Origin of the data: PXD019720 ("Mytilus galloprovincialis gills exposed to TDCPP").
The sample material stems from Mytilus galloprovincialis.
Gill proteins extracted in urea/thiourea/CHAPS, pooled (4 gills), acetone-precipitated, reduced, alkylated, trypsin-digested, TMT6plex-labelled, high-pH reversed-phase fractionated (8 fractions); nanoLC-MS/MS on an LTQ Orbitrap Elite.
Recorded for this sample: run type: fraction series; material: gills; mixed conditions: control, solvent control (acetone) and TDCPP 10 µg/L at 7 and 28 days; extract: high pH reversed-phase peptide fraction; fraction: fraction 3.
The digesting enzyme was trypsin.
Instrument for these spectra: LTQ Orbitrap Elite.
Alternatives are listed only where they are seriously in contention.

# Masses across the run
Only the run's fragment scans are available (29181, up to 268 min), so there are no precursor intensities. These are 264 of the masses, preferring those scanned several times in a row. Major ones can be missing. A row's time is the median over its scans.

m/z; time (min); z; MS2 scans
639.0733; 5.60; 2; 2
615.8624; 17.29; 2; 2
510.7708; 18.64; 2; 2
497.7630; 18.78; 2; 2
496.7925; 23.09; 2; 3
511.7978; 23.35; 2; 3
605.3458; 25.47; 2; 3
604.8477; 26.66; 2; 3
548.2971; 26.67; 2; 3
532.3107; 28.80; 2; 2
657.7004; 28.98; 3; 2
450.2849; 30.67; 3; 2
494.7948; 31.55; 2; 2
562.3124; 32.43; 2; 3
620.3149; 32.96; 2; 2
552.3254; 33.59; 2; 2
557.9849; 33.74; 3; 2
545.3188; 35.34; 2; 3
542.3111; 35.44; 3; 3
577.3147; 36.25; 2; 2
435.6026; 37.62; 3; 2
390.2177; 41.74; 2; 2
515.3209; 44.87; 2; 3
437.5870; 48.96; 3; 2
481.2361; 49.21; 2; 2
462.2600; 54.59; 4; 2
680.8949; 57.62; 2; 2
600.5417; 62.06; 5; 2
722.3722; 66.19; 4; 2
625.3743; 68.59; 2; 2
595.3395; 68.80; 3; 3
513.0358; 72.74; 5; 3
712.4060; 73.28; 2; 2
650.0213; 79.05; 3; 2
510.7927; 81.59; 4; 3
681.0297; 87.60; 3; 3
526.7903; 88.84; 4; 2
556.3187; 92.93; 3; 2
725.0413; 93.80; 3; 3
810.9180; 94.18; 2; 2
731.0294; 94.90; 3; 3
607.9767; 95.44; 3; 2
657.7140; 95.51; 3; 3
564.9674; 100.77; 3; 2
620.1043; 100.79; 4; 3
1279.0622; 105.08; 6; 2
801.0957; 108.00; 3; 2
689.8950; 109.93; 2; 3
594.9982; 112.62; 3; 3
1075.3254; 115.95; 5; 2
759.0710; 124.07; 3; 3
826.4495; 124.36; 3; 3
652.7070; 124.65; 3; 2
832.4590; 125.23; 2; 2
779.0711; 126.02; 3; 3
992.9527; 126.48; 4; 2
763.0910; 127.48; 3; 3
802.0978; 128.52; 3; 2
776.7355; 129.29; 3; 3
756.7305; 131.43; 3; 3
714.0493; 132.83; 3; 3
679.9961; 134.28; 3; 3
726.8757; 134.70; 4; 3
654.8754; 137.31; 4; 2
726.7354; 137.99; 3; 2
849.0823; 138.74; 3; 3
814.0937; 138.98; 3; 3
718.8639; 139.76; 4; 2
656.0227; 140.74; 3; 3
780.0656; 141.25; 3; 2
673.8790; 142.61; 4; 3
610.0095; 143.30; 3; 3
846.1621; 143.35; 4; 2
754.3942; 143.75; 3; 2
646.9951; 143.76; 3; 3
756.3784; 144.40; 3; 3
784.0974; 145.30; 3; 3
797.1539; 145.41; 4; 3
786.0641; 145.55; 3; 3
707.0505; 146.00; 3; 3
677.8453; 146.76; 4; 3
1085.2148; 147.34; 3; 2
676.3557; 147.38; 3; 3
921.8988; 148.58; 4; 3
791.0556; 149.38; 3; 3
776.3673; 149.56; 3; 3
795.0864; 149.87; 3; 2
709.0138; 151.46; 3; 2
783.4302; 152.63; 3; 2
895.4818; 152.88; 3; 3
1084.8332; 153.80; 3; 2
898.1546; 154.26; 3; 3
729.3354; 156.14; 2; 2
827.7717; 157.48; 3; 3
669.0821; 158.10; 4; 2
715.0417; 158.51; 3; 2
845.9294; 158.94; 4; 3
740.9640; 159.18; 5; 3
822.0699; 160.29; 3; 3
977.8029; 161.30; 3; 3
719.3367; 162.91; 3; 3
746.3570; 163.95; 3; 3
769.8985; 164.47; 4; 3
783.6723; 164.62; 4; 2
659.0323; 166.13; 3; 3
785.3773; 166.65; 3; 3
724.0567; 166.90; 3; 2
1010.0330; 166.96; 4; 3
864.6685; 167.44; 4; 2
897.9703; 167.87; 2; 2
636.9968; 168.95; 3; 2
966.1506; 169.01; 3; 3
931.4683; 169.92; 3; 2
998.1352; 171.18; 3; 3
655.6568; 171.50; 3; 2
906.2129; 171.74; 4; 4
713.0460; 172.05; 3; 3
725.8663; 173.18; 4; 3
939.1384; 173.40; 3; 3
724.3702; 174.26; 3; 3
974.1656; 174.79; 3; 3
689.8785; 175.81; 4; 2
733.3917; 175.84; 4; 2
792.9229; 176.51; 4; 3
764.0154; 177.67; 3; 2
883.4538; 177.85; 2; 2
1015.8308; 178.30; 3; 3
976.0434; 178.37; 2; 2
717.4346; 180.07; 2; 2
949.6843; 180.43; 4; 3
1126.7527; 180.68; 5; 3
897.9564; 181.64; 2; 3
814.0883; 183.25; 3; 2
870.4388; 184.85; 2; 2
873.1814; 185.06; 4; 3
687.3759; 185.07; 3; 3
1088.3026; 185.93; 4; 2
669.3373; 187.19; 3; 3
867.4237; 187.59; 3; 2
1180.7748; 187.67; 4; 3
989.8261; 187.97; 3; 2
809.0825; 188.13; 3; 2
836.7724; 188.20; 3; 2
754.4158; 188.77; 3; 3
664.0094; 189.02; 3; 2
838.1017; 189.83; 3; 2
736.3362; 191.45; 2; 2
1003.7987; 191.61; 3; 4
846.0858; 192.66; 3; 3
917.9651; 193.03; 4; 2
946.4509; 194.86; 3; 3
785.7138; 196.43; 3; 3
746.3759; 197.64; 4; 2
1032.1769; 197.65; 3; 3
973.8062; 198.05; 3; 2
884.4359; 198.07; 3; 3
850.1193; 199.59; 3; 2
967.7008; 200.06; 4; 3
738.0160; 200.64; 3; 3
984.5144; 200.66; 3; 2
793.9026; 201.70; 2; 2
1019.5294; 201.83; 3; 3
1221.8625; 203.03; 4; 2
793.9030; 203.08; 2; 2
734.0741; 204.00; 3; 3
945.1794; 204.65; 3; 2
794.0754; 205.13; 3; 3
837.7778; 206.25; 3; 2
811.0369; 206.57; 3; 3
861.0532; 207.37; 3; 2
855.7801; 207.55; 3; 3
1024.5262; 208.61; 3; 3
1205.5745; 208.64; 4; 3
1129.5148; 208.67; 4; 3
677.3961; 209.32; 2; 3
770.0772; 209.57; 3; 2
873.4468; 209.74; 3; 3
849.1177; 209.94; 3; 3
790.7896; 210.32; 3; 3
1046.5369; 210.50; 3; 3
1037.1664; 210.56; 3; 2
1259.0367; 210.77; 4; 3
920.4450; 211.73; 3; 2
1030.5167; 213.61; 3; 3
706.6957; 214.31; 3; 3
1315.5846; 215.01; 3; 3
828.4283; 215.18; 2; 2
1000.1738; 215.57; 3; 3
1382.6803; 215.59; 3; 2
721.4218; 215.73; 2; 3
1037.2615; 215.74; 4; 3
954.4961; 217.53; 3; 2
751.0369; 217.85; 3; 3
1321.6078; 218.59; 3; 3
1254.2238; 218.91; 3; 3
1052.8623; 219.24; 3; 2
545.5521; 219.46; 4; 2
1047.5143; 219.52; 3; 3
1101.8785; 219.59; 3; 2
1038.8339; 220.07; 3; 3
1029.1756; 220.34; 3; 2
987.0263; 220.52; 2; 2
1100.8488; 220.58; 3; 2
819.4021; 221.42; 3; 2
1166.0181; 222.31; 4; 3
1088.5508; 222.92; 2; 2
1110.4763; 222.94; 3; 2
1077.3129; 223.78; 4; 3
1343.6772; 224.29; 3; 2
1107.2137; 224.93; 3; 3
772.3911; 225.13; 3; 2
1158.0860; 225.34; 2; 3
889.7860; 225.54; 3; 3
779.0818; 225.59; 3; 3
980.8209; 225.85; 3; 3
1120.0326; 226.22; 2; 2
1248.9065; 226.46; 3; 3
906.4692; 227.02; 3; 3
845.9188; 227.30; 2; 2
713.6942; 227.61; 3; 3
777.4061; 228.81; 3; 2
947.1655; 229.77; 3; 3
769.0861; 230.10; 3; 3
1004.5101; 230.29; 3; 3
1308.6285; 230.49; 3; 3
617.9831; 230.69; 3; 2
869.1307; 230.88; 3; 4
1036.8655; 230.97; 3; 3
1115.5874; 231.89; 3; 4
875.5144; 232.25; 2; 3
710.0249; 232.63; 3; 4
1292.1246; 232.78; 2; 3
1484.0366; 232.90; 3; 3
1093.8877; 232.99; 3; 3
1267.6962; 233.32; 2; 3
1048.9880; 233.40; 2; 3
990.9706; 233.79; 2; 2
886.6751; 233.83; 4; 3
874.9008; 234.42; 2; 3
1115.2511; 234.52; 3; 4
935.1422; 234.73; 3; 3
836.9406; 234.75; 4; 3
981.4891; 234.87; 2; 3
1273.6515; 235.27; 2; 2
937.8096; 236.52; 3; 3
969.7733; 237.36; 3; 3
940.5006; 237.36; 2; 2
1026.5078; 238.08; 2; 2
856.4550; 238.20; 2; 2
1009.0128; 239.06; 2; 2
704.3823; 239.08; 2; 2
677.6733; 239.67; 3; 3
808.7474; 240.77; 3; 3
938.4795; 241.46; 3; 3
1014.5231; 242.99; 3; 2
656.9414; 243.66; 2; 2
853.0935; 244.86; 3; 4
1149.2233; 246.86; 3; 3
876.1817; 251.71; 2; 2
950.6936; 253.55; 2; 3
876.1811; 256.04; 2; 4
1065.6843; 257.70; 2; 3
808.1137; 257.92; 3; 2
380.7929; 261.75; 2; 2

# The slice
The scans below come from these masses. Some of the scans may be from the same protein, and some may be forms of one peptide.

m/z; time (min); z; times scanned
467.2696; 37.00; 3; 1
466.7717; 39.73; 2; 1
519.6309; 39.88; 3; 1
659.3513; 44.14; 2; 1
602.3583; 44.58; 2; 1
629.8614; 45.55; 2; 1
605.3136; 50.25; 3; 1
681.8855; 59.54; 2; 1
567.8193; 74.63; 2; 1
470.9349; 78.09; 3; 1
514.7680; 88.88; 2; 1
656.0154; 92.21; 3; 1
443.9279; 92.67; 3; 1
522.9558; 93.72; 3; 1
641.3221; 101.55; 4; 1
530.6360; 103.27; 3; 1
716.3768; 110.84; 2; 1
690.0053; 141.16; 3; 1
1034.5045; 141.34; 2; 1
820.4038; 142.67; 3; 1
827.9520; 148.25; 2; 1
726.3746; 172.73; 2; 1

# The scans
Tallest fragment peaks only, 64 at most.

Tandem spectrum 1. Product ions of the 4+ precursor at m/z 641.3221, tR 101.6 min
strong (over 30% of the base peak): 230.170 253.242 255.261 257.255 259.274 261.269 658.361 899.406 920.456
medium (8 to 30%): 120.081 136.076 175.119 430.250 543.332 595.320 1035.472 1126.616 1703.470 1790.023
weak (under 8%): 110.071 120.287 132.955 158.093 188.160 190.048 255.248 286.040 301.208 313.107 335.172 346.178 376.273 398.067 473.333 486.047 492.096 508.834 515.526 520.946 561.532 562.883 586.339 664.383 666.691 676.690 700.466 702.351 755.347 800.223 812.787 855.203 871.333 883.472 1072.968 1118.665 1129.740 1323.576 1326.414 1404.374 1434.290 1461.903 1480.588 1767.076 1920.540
Assignment: (+229.16)-AELDFDDRK(+229.16)DGSC(+57.02)GVTYR
ID confidence: 0.99
Also possible: -
Protein: Calponin-homology (CH) domain-containing protein (MGAL_10B092334B, A0A8B6CDM1)
Identified fragments:
175.119 y1
595.320 y5
755.347 y6
899.406 y8
301.208 b1
430.250 b2
543.332 b3
658.361 b4
920.456 b6
158.093 y1-NH3
120.081 immonium F
136.076 immonium Y
230.170 whole tag

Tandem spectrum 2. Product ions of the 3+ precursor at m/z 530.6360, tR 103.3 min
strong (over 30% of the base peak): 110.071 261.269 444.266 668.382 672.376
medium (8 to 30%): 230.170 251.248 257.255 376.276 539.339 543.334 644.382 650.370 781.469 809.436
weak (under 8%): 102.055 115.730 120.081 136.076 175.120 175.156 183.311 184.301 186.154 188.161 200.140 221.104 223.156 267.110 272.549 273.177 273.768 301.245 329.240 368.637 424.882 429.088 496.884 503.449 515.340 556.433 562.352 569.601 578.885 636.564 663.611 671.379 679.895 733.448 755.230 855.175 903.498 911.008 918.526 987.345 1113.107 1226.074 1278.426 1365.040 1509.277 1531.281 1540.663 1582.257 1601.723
Assignment: (+229.16)-VDVEHIEYK(+229.16)
ID confidence: 0.99
Also possible: -
Protein: Death domain-containing protein (AM593_10463, A0A3R5Q5S8)
Identified fragments:
376.276 y1
539.339 y2
668.382 y3
781.469 y4
918.526 y5
329.240 b1
444.266 b2
543.334 b3
672.376 b4
809.436 b5
650.370 y3-H2O
301.245 a1
515.340 a3
644.382 a4
267.110 int. EH
102.055 immonium E
110.071 immonium H
136.076 immonium Y
230.170 whole tag

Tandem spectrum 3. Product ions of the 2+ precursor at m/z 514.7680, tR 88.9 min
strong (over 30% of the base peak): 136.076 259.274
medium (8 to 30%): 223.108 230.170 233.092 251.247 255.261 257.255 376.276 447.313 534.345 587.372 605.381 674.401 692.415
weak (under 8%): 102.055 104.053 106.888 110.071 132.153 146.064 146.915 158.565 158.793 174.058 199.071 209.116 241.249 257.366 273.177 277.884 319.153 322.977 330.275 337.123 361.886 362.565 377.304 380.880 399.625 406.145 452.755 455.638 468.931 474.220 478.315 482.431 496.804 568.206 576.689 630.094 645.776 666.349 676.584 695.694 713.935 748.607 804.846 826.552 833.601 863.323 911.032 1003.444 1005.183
Assignment: (+42.01)-MYSASAK(+229.16)
ID confidence: 0.99
Also possible: -
Protein: 40S ribosomal protein S7 (MGAL_10B002301, A0A8B6BS10)
Identified fragments:
376.276 y1
447.313 y2
534.345 y3
605.381 y4
692.415 y5
174.058 b1
337.123 b2
587.372 y4-H2O
674.401 y5-H2O
406.145 b3-H2O
146.064 a1
104.053 immonium M
136.076 immonium Y
230.170 whole tag

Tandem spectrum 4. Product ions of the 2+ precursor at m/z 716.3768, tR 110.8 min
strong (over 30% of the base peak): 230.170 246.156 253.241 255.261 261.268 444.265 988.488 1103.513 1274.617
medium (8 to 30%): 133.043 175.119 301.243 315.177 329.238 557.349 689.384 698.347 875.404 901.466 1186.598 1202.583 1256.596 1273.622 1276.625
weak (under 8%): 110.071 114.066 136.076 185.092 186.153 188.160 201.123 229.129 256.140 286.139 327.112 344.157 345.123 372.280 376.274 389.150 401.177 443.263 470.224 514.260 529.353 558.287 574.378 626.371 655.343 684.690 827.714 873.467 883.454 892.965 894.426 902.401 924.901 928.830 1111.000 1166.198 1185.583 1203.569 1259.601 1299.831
Assignment: (+229.16)-VDIC(+57.02)PSIGDAR
ID confidence: 0.99
Also possible: -
Protein: Calponin-homology (CH) domain-containing protein (MGAL_10B092334B, A0A8B6CDM1)
Identified fragments:
175.119 y1
246.156 y2
875.404 y8
988.488 y9
1103.513 y10
329.238 b1
444.265 b2
557.349 b3
901.466 b6
1186.598 b9
229.129 y2-NH3
344.157 y3-NH3
401.177 y4-NH3
514.260 y5-NH3
698.347 y7-NH3
883.454 b6-H2O
301.243 a1
529.353 a3
873.467 a6
185.092 int. PS
201.123 int. SI
286.139 int. IGD
327.112 int. C(+57.02)PS-H2O
345.123 int. C(+57.02)PS
389.150 int. DIC(+57.02)
470.224 int. PSIGD
133.043 immonium C(cam)
230.170 whole tag

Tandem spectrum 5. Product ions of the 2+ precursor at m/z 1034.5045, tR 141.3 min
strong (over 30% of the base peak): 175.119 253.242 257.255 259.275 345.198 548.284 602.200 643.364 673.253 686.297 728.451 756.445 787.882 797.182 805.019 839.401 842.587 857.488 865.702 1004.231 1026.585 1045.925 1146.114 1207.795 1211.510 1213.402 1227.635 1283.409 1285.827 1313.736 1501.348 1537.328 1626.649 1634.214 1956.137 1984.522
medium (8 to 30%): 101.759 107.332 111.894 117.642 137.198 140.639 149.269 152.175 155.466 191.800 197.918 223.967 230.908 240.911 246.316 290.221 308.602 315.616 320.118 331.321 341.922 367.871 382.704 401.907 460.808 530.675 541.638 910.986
Assignment: (+229.16)-DIQGLTPC(+57.02)YNEPEFR
ID confidence: 0.90
Also possible: -
Protein: Uncharacterized protein (MGAL_10B007154, A0A8B6E653)
Identified fragments:
175.119 y1
548.284 y4
1211.510 y9
345.198 b1
643.364 b4
756.445 b5
857.488 b6
728.451 a5

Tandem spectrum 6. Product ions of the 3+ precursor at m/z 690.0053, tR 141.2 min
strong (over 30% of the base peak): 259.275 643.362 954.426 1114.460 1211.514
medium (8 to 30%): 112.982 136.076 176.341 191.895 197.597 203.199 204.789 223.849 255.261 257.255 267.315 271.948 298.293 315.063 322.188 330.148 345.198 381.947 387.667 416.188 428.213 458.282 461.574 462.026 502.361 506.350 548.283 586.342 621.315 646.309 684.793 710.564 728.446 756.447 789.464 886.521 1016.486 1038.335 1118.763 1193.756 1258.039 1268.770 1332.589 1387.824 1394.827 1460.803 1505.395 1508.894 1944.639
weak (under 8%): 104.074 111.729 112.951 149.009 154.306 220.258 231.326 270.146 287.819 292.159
The same neutral mass as scan 5, at another charge and at about the same time. Recurring here: scan 5's b1, b4, b5, y4 and y9.
Assignment: (+229.16)-DIQGLTPC(+57.02)YNEPEFR
ID confidence: 0.99
Also possible: -
Protein: Uncharacterized protein (MGAL_10B007154, A0A8B6E653)
Identified fragments:
322.188 y2
548.283 y4
954.426 y7
1114.460 y8
1211.514 y9
345.198 b1
458.282 b2
586.342 b3
643.362 b4
756.447 b5
728.446 a5
136.076 immonium Y

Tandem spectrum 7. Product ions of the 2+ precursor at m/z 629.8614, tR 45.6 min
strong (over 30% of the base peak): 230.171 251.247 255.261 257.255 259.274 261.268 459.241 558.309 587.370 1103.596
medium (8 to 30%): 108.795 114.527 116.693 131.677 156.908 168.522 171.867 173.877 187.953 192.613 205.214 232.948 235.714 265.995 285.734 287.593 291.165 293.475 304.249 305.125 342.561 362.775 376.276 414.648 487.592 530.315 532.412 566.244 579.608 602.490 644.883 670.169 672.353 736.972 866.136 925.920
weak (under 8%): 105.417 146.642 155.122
Assignment: (+229.16)-NDVNPNK(+229.16)
ID confidence: 0.70
Also possible: other [0.30]
Protein: Calponin-homology (CH) domain-containing protein (MGAL_10B092334B, A0A8B6CDM1), if the peptide is right
Identified fragments:
376.276 y1
587.370 y3
459.241 b2
558.309 b3
672.353 b4
530.315 a3
230.171 whole tag

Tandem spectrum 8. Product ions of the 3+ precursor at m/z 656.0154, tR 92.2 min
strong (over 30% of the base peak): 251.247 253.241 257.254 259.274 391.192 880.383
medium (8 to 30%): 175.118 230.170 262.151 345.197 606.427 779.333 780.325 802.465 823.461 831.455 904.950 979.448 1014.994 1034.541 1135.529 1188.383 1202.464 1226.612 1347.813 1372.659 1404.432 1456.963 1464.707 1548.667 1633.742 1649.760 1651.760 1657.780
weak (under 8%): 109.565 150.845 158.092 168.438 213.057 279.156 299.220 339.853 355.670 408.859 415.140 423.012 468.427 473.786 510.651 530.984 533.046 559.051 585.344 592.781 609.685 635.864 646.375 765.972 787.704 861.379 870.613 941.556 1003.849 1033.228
Assignment: (+229.16)-DK(+229.16)EGVVTC(+57.02)LDESR
ID confidence: 0.99
Also possible: -
Protein: E1 ubiquitin-activating enzyme (MGAL_10B049942, A0A8B6GA99)
Identified fragments:
175.118 y1
262.151 y2
391.192 y3
779.333 y6
880.383 y7
979.448 y8
1135.529 y10
345.197 b1
158.092 y1-NH3
585.344 b7-H2O²⁺
230.170 whole tag

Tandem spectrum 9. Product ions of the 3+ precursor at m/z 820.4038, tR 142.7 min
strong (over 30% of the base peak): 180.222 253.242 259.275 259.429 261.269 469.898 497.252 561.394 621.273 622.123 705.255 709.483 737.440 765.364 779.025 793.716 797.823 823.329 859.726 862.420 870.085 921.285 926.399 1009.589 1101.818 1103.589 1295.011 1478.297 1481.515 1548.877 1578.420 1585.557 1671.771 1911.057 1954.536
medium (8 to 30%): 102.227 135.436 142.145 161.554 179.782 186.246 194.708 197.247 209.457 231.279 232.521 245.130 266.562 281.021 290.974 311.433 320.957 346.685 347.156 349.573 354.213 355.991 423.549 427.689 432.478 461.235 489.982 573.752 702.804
Assignment: (+229.16)-DEYQPNNAPFEGMPTYK(+229.16)
ID confidence: 0.50
Also possible: other [0.50]
Protein: Uncharacterized protein (MGAL_10B032242, A0A8B6H2V7), if the peptide is right
Identified fragments:
737.440 y4
765.364 b4
862.420 b5

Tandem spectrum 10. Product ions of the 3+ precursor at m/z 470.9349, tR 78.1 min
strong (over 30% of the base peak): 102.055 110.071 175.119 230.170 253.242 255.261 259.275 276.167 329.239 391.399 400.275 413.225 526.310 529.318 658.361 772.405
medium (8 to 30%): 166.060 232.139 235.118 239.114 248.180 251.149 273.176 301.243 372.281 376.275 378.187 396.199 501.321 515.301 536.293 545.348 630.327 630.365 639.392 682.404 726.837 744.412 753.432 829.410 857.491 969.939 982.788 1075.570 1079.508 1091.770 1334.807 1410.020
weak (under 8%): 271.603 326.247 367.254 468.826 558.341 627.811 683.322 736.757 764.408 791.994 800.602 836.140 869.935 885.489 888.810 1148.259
Assignment: (+229.16)-VAEENLLHTR
ID confidence: 0.99
Also possible: -
Protein: Uncharacterized protein (MGAL_10B073562, A0A8B6CQ38)
Identified fragments:
175.119 y1
276.167 y2
413.225 y3
526.310 y4
639.392 y5
753.432 y6
329.239 b1
400.275 b2
529.318 b3
658.361 b4
772.405 b5
885.489 b6
396.199 y3-NH3
301.243 a1
372.281 a2
501.321 a3
630.365 a4
744.412 a5
857.491 a6
239.114 int. HT
251.149 int. LH
102.055 immonium E
110.071 immonium H
230.170 whole tag

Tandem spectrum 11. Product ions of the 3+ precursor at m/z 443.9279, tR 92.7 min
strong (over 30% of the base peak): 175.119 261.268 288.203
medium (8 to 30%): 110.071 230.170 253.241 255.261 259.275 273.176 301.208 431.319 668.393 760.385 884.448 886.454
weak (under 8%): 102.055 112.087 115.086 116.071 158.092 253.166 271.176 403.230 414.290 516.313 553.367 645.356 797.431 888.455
Assignment: (+229.16)-ALRDELDLR
ID confidence: 0.99
Also possible: -
Protein: Dynein regulatory complex subunit 4 (MGAL_10B047056, A0A8B6FMQ5)
Identified fragments:
175.119 y1
288.203 y2
403.230 y3
516.313 y4
645.356 y5
760.385 y6
301.208 b1
414.290 b2
158.092 y1-NH3
271.176 y2-NH3
553.367 b3-NH3
668.393 b4-NH3
797.431 b5-NH3
102.055 immonium E
112.087 immonium R-NH3
230.170 whole tag

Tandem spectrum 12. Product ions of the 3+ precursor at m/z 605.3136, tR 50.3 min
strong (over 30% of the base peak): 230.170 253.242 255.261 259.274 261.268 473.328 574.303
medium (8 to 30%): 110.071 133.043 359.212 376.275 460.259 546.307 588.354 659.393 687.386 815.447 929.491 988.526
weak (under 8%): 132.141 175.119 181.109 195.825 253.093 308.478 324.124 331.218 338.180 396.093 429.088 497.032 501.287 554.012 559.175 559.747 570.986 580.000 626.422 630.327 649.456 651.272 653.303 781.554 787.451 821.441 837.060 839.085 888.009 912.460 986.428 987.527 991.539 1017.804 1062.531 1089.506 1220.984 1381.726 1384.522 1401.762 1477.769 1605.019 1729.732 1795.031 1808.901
Assignment: (+229.16)-TENIQNC(+57.02)HDPK(+229.16)
ID confidence: 0.99
Also possible: -
Protein: Copine-3 (MGAL_10B054994, A0A8B6HA48)
Identified fragments:
376.275 y1
473.328 y2
588.354 y3
331.218 b1
460.259 b2
574.303 b3
687.386 b4
815.447 b5
929.491 b6
912.460 b6-NH3
546.307 a3
659.393 a4
787.451 a5
110.071 immonium H
133.043 immonium C(cam)
230.170 whole tag

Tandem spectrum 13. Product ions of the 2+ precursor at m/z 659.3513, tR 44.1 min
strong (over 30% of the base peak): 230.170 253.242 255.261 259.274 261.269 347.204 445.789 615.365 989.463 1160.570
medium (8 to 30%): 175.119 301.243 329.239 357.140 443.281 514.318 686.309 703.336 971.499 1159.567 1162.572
Assignment: (+229.16)-VNATPGSDATR
ID confidence: 0.99
Also possible: -
Protein: Calponin-homology (CH) domain-containing protein (MGAL_10B092334B, A0A8B6CDM1)
Identified fragments:
175.119 y1
347.204 y3
703.336 y7
989.463 y10
329.239 b1
443.281 b2
514.318 b3
615.365 b4
971.499 b8
686.309 y7-NH3
301.243 a1
357.140 int. PGSD
230.170 whole tag

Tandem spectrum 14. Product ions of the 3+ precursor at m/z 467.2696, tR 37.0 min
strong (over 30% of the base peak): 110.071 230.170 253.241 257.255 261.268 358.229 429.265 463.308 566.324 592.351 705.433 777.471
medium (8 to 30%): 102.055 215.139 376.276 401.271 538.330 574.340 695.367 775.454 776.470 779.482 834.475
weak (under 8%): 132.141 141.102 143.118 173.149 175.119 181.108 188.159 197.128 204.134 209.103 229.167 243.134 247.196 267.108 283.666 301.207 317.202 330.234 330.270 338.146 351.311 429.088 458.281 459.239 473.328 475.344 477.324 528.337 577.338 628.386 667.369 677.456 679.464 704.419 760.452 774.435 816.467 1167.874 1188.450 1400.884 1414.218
Assignment: (+229.16)-QAHEIESK(+229.16)
ID confidence: 0.99
Also possible: -
Protein: Dynein regulatory complex subunit 4 (MGAL_10B047056, A0A8B6FMQ5)
Identified fragments:
376.276 y1
463.308 y2
592.351 y3
705.433 y4
834.475 y5
358.229 b1
429.265 b2
566.324 b3
283.666 b3²⁺
695.367 b4
574.340 y3-H2O
816.467 y5-H2O
330.234 a1
401.271 a2
538.330 a3
667.369 a4
181.108 int. AH-CO
209.103 int. AH
215.139 int. EI-CO
243.134 int. EI
267.108 int. HE
338.146 int. AHE
102.055 immonium E
110.071 immonium H
230.170 whole tag

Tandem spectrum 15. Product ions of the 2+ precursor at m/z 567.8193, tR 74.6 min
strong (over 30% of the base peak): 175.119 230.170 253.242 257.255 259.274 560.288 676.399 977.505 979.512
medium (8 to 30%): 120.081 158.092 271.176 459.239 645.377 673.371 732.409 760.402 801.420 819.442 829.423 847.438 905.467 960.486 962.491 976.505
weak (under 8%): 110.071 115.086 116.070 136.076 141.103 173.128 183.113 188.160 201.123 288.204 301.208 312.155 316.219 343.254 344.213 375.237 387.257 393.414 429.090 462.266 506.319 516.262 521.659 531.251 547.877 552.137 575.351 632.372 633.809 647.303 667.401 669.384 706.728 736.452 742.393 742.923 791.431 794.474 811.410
Assignment: (+229.16)-NDTLSSLR
ID confidence: 0.99
Also possible: -
Protein: Beta/gamma crystallin 'Greek key' domain-containing protein (MGAL_10B016810, A0A8B6BM26)
Identified fragments:
175.119 y1
288.204 y2
375.237 y3
462.266 y4
575.351 y5
676.399 y6
791.431 y7
344.213 b1
459.239 b2
560.288 b3
673.371 b4
760.402 b5
847.438 b6
158.092 y1-NH3
271.176 y2-NH3
742.393 b5-H2O
829.423 b6-H2O
316.219 a1
645.377 a4
732.409 a5
819.442 a6
230.170 whole tag

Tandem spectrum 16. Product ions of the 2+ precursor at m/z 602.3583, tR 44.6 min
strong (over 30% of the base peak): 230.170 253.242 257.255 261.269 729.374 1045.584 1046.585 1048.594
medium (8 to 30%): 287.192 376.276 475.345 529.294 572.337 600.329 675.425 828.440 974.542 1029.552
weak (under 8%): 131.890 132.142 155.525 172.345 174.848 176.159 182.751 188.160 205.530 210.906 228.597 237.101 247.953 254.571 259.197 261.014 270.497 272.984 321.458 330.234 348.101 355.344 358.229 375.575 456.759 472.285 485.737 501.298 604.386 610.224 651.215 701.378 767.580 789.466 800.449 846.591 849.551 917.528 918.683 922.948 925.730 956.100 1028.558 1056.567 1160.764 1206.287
Assignment: (+229.16)-GAGNAEVK(+229.16)
ID confidence: 0.99
Also possible: -
Protein: Calponin-homology (CH) domain-containing protein (MGAL_10B092334B, A0A8B6CDM1)
Identified fragments:
376.276 y1
475.345 y2
604.386 y3
675.425 y4
789.466 y5
917.528 y7
287.192 b1
358.229 b2
529.294 b4
600.329 b5
729.374 b6
828.440 b7
259.197 a1
330.234 a2
501.298 a4
572.337 a5
701.378 a6
800.449 a7
230.170 whole tag

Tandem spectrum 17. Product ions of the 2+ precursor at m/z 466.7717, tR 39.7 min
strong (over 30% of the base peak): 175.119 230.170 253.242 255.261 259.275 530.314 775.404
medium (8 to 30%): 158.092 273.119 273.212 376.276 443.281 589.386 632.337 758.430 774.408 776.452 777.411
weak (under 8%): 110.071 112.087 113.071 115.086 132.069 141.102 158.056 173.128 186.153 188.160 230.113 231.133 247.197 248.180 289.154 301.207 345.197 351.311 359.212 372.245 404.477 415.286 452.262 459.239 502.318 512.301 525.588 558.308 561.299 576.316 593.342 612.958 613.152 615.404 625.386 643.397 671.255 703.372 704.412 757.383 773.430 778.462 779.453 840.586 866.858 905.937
Assignment: (+229.16)-AAASLDR
ID confidence: 0.85
Also possible: other [0.15]
Protein: E1 ubiquitin-activating enzyme (MGAL_10B049942, A0A8B6GA99)
Identified fragments:
175.119 y1
561.299 y5
632.337 y6
301.207 b1
372.245 b2
443.281 b3
530.314 b4
643.397 b5
758.430 b6
158.092 y1-NH3
273.119 y2-NH3
512.301 b4-H2O
625.386 b5-H2O
273.212 a1
415.286 a3
502.318 a4
615.404 a5
230.113 int. AAS
112.087 immonium R-NH3
230.170 whole tag

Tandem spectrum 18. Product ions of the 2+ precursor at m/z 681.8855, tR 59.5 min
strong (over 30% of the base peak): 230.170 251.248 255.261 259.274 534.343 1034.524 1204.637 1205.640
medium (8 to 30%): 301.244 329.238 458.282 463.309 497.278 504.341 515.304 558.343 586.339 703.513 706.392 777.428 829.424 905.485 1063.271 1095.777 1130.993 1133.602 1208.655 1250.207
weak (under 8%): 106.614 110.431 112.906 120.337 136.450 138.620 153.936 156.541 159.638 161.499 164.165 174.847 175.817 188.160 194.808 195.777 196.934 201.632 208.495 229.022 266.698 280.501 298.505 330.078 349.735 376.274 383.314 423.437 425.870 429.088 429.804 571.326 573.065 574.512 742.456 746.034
Assignment: (+229.16)-VEGAAGDASK(+229.16)
ID confidence: 0.99
Also possible: -
Protein: Calponin-homology (CH) domain-containing protein (MGAL_10B092334B, A0A8B6CDM1)
Identified fragments:
376.274 y1
463.309 y2
534.343 y3
706.392 y5
777.428 y6
905.485 y8
1034.524 y9
329.238 b1
458.282 b2
515.304 b3
586.339 b4
829.424 b7
301.244 a1
558.343 a4
230.170 whole tag

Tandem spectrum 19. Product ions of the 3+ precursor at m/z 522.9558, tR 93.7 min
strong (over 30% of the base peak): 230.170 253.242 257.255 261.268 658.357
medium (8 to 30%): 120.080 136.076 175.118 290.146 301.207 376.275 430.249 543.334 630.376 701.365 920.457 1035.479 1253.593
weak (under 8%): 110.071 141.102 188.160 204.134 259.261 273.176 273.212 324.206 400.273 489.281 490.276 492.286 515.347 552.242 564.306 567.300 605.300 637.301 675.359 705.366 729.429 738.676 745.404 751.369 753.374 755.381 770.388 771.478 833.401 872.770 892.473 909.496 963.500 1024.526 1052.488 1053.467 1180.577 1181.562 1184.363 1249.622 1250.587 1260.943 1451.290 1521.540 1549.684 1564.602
Against scan 1, the neutral mass is about 995.41 Da lighter. Recurring here: that scan's b1, b2, b3, b4 and b6.
Assignment: (+229.16)-AELDFDDRK(+229.16)
ID confidence: 0.99
Also possible: -
Protein: Calponin-homology (CH) domain-containing protein (MGAL_10B092334B, A0A8B6CDM1)
Identified fragments:
376.275 y1
324.206 y3²⁺
909.496 y5
1024.526 y6
301.207 b1
430.249 b2
543.334 b3
658.357 b4
920.457 b6
1035.479 b7
630.376 y3-NH3
745.404 y4-NH3
892.473 y5-NH3
1249.622 y8-NH3
273.212 a1
120.080 immonium F
230.170 whole tag

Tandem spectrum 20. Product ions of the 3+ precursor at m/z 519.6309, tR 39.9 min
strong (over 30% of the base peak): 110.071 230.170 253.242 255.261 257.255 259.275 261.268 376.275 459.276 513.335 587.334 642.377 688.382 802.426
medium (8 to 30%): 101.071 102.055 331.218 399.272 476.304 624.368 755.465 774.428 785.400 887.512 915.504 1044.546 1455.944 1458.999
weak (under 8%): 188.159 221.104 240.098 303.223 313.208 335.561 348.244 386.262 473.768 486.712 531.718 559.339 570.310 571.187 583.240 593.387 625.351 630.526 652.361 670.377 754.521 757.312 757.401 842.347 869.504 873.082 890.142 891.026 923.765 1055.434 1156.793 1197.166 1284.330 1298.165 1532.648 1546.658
Assignment: (+229.16)-TQQTNIEHK(+229.16)
ID confidence: 0.99
Also possible: -
Protein: 40S ribosomal protein S7 (MGAL_10B002301, A0A8B6BS10)
Identified fragments:
376.275 y1
513.335 y2
642.377 y3
755.465 y4
869.504 y5
331.218 b1
459.276 b2
587.334 b3
688.382 b4
802.426 b5
915.504 b6
1044.546 b7
624.368 y3-H2O
625.351 y3-NH3
570.310 b3-NH3
670.377 b4-H2O
785.400 b5-NH3
303.223 a1
559.339 a3
774.428 a5
887.512 a6
101.071 immonium Q
102.055 immonium E
110.071 immonium H
230.170 whole tag

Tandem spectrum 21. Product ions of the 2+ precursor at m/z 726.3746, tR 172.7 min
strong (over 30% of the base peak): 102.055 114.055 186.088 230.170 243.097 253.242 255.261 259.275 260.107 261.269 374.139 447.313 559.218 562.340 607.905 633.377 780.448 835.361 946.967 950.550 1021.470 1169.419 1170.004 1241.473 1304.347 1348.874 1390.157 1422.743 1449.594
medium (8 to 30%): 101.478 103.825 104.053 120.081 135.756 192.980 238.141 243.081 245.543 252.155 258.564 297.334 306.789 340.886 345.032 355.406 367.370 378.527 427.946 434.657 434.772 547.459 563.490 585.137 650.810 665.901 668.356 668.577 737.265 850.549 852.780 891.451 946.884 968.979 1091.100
Assignment: (+42.01)-AEMQGIFADAK(+229.16)
ID confidence: 0.99
Also possible: -
Protein: CCDC81 HU domain-containing protein (MGAL_10B071219, A0A8B6FUQ9)
Identified fragments:
447.313 y2
562.340 y3
633.377 y4
780.448 y5
950.550 y7
114.055 b1
243.097 b2
374.139 b3
559.218 b5
102.055 immonium E
104.053 immonium M
120.081 immonium F
230.170 whole tag

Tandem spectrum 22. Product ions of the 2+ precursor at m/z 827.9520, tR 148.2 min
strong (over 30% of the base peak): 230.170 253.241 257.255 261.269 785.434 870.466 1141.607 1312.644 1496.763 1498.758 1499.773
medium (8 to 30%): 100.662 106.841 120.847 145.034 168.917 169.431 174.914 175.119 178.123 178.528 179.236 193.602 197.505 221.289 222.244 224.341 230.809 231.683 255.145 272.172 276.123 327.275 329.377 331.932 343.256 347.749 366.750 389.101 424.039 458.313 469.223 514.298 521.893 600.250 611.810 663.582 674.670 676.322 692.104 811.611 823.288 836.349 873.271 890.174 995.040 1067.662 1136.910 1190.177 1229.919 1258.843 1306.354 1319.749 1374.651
Assignment: (+229.16)-INVNDLQDEIPR
ID confidence: 0.90
Also possible: -
Protein: Protocadherin Fat 4 (MGAL_10B063064, A0A8B6DLH2)
Identified fragments:
175.119 y1
272.172 y2
514.298 y4
870.466 y7
1312.644 y11
343.256 b1
785.434 b5
1141.607 b8
255.145 y2-NH3
230.170 whole tag

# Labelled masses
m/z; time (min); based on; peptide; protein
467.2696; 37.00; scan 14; (+229.16)-QAHEIESK(+229.16); Dynein regulatory complex subunit 4 (A0A8B6FMQ5)
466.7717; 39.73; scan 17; (+229.16)-AAASLDR; E1 ubiquitin-activating enzyme (A0A8B6GA99)
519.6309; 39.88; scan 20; (+229.16)-TQQTNIEHK(+229.16); 40S ribosomal protein S7 (A0A8B6BS10)
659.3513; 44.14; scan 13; (+229.16)-VNATPGSDATR; Calponin-homology (CH) domain-containing protein (A0A8B6CDM1)
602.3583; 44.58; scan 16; (+229.16)-GAGNAEVK(+229.16); Calponin-homology (CH) domain-containing protein (A0A8B6CDM1)
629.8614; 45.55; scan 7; (+229.16)-NDVNPNK(+229.16) (uncertain); Calponin-homology (CH) domain-containing protein (A0A8B6CDM1), if the peptide is right
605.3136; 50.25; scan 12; (+229.16)-TENIQNC(+57.02)HDPK(+229.16); Copine-3 (A0A8B6HA48)
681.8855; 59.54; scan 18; (+229.16)-VEGAAGDASK(+229.16); Calponin-homology (CH) domain-containing protein (A0A8B6CDM1)
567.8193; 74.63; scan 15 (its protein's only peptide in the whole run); (+229.16)-NDTLSSLR; Beta/gamma crystallin 'Greek key' domain-containing protein (A0A8B6BM26) (rests on one peptide)
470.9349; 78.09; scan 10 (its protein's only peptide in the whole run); (+229.16)-VAEENLLHTR; Uncharacterized protein (A0A8B6CQ38) (rests on one peptide)
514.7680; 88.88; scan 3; (+42.01)-MYSASAK(+229.16); 40S ribosomal protein S7 (A0A8B6BS10)
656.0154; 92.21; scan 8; (+229.16)-DK(+229.16)EGVVTC(+57.02)LDESR; E1 ubiquitin-activating enzyme (A0A8B6GA99)
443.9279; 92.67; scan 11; (+229.16)-ALRDELDLR; Dynein regulatory complex subunit 4 (A0A8B6FMQ5)
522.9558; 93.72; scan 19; (+229.16)-AELDFDDRK(+229.16); Calponin-homology (CH) domain-containing protein (A0A8B6CDM1)
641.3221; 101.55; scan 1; (+229.16)-AELDFDDRK(+229.16)DGSC(+57.02)GVTYR; Calponin-homology (CH) domain-containing protein (A0A8B6CDM1)
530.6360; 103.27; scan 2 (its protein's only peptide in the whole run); (+229.16)-VDVEHIEYK(+229.16); Death domain-containing protein (A0A3R5Q5S8) (rests on one peptide)
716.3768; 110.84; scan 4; (+229.16)-VDIC(+57.02)PSIGDAR; Calponin-homology (CH) domain-containing protein (A0A8B6CDM1)
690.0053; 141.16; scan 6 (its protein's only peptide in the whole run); (+229.16)-DIQGLTPC(+57.02)YNEPEFR; Uncharacterized protein (A0A8B6E653) (rests on one peptide)
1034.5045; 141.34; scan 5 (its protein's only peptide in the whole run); (+229.16)-DIQGLTPC(+57.02)YNEPEFR; Uncharacterized protein (A0A8B6E653) (rests on one peptide)
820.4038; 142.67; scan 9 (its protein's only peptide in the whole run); (+229.16)-DEYQPNNAPFEGMPTYK(+229.16) (only a guess); Uncharacterized protein (A0A8B6H2V7), if the peptide is right (rests on one peptide)
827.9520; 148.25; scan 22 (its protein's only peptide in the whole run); (+229.16)-INVNDLQDEIPR; Protocadherin Fat 4 (A0A8B6DLH2) (rests on one peptide)
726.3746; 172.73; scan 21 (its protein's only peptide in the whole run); (+42.01)-AEMQGIFADAK(+229.16); CCDC81 HU domain-containing protein (A0A8B6FUQ9) (rests on one peptide)

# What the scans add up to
- Scans 1, 4, 13, 16, 18 and 19: 6 peptides of Calponin-homology (CH) domain-containing protein (MGAL_10B092334B, A0A8B6CDM1). These scans cover residues 224-233, 363-370, 1478-1488, 2366-2383 and 2408-2418 of its 2730 residues. Scan 7 may belong here too.
- Scans 3 and 20: 2 peptides of 40S ribosomal protein S7 (MGAL_10B002301, A0A8B6BS10). These scans cover residues 1-7 and 160-168 of its 193 residues.
- Scans 8 and 17: 2 peptides of E1 ubiquitin-activating enzyme (MGAL_10B049942, A0A8B6GA99). These scans cover residues 132-138 and 207-219 of its 1039 residues.
- Scans 11 and 14: 2 peptides of Dynein regulatory complex subunit 4 (MGAL_10B047056, A0A8B6FMQ5). These scans cover residues 472-479 and 486-494 of its 769 residues.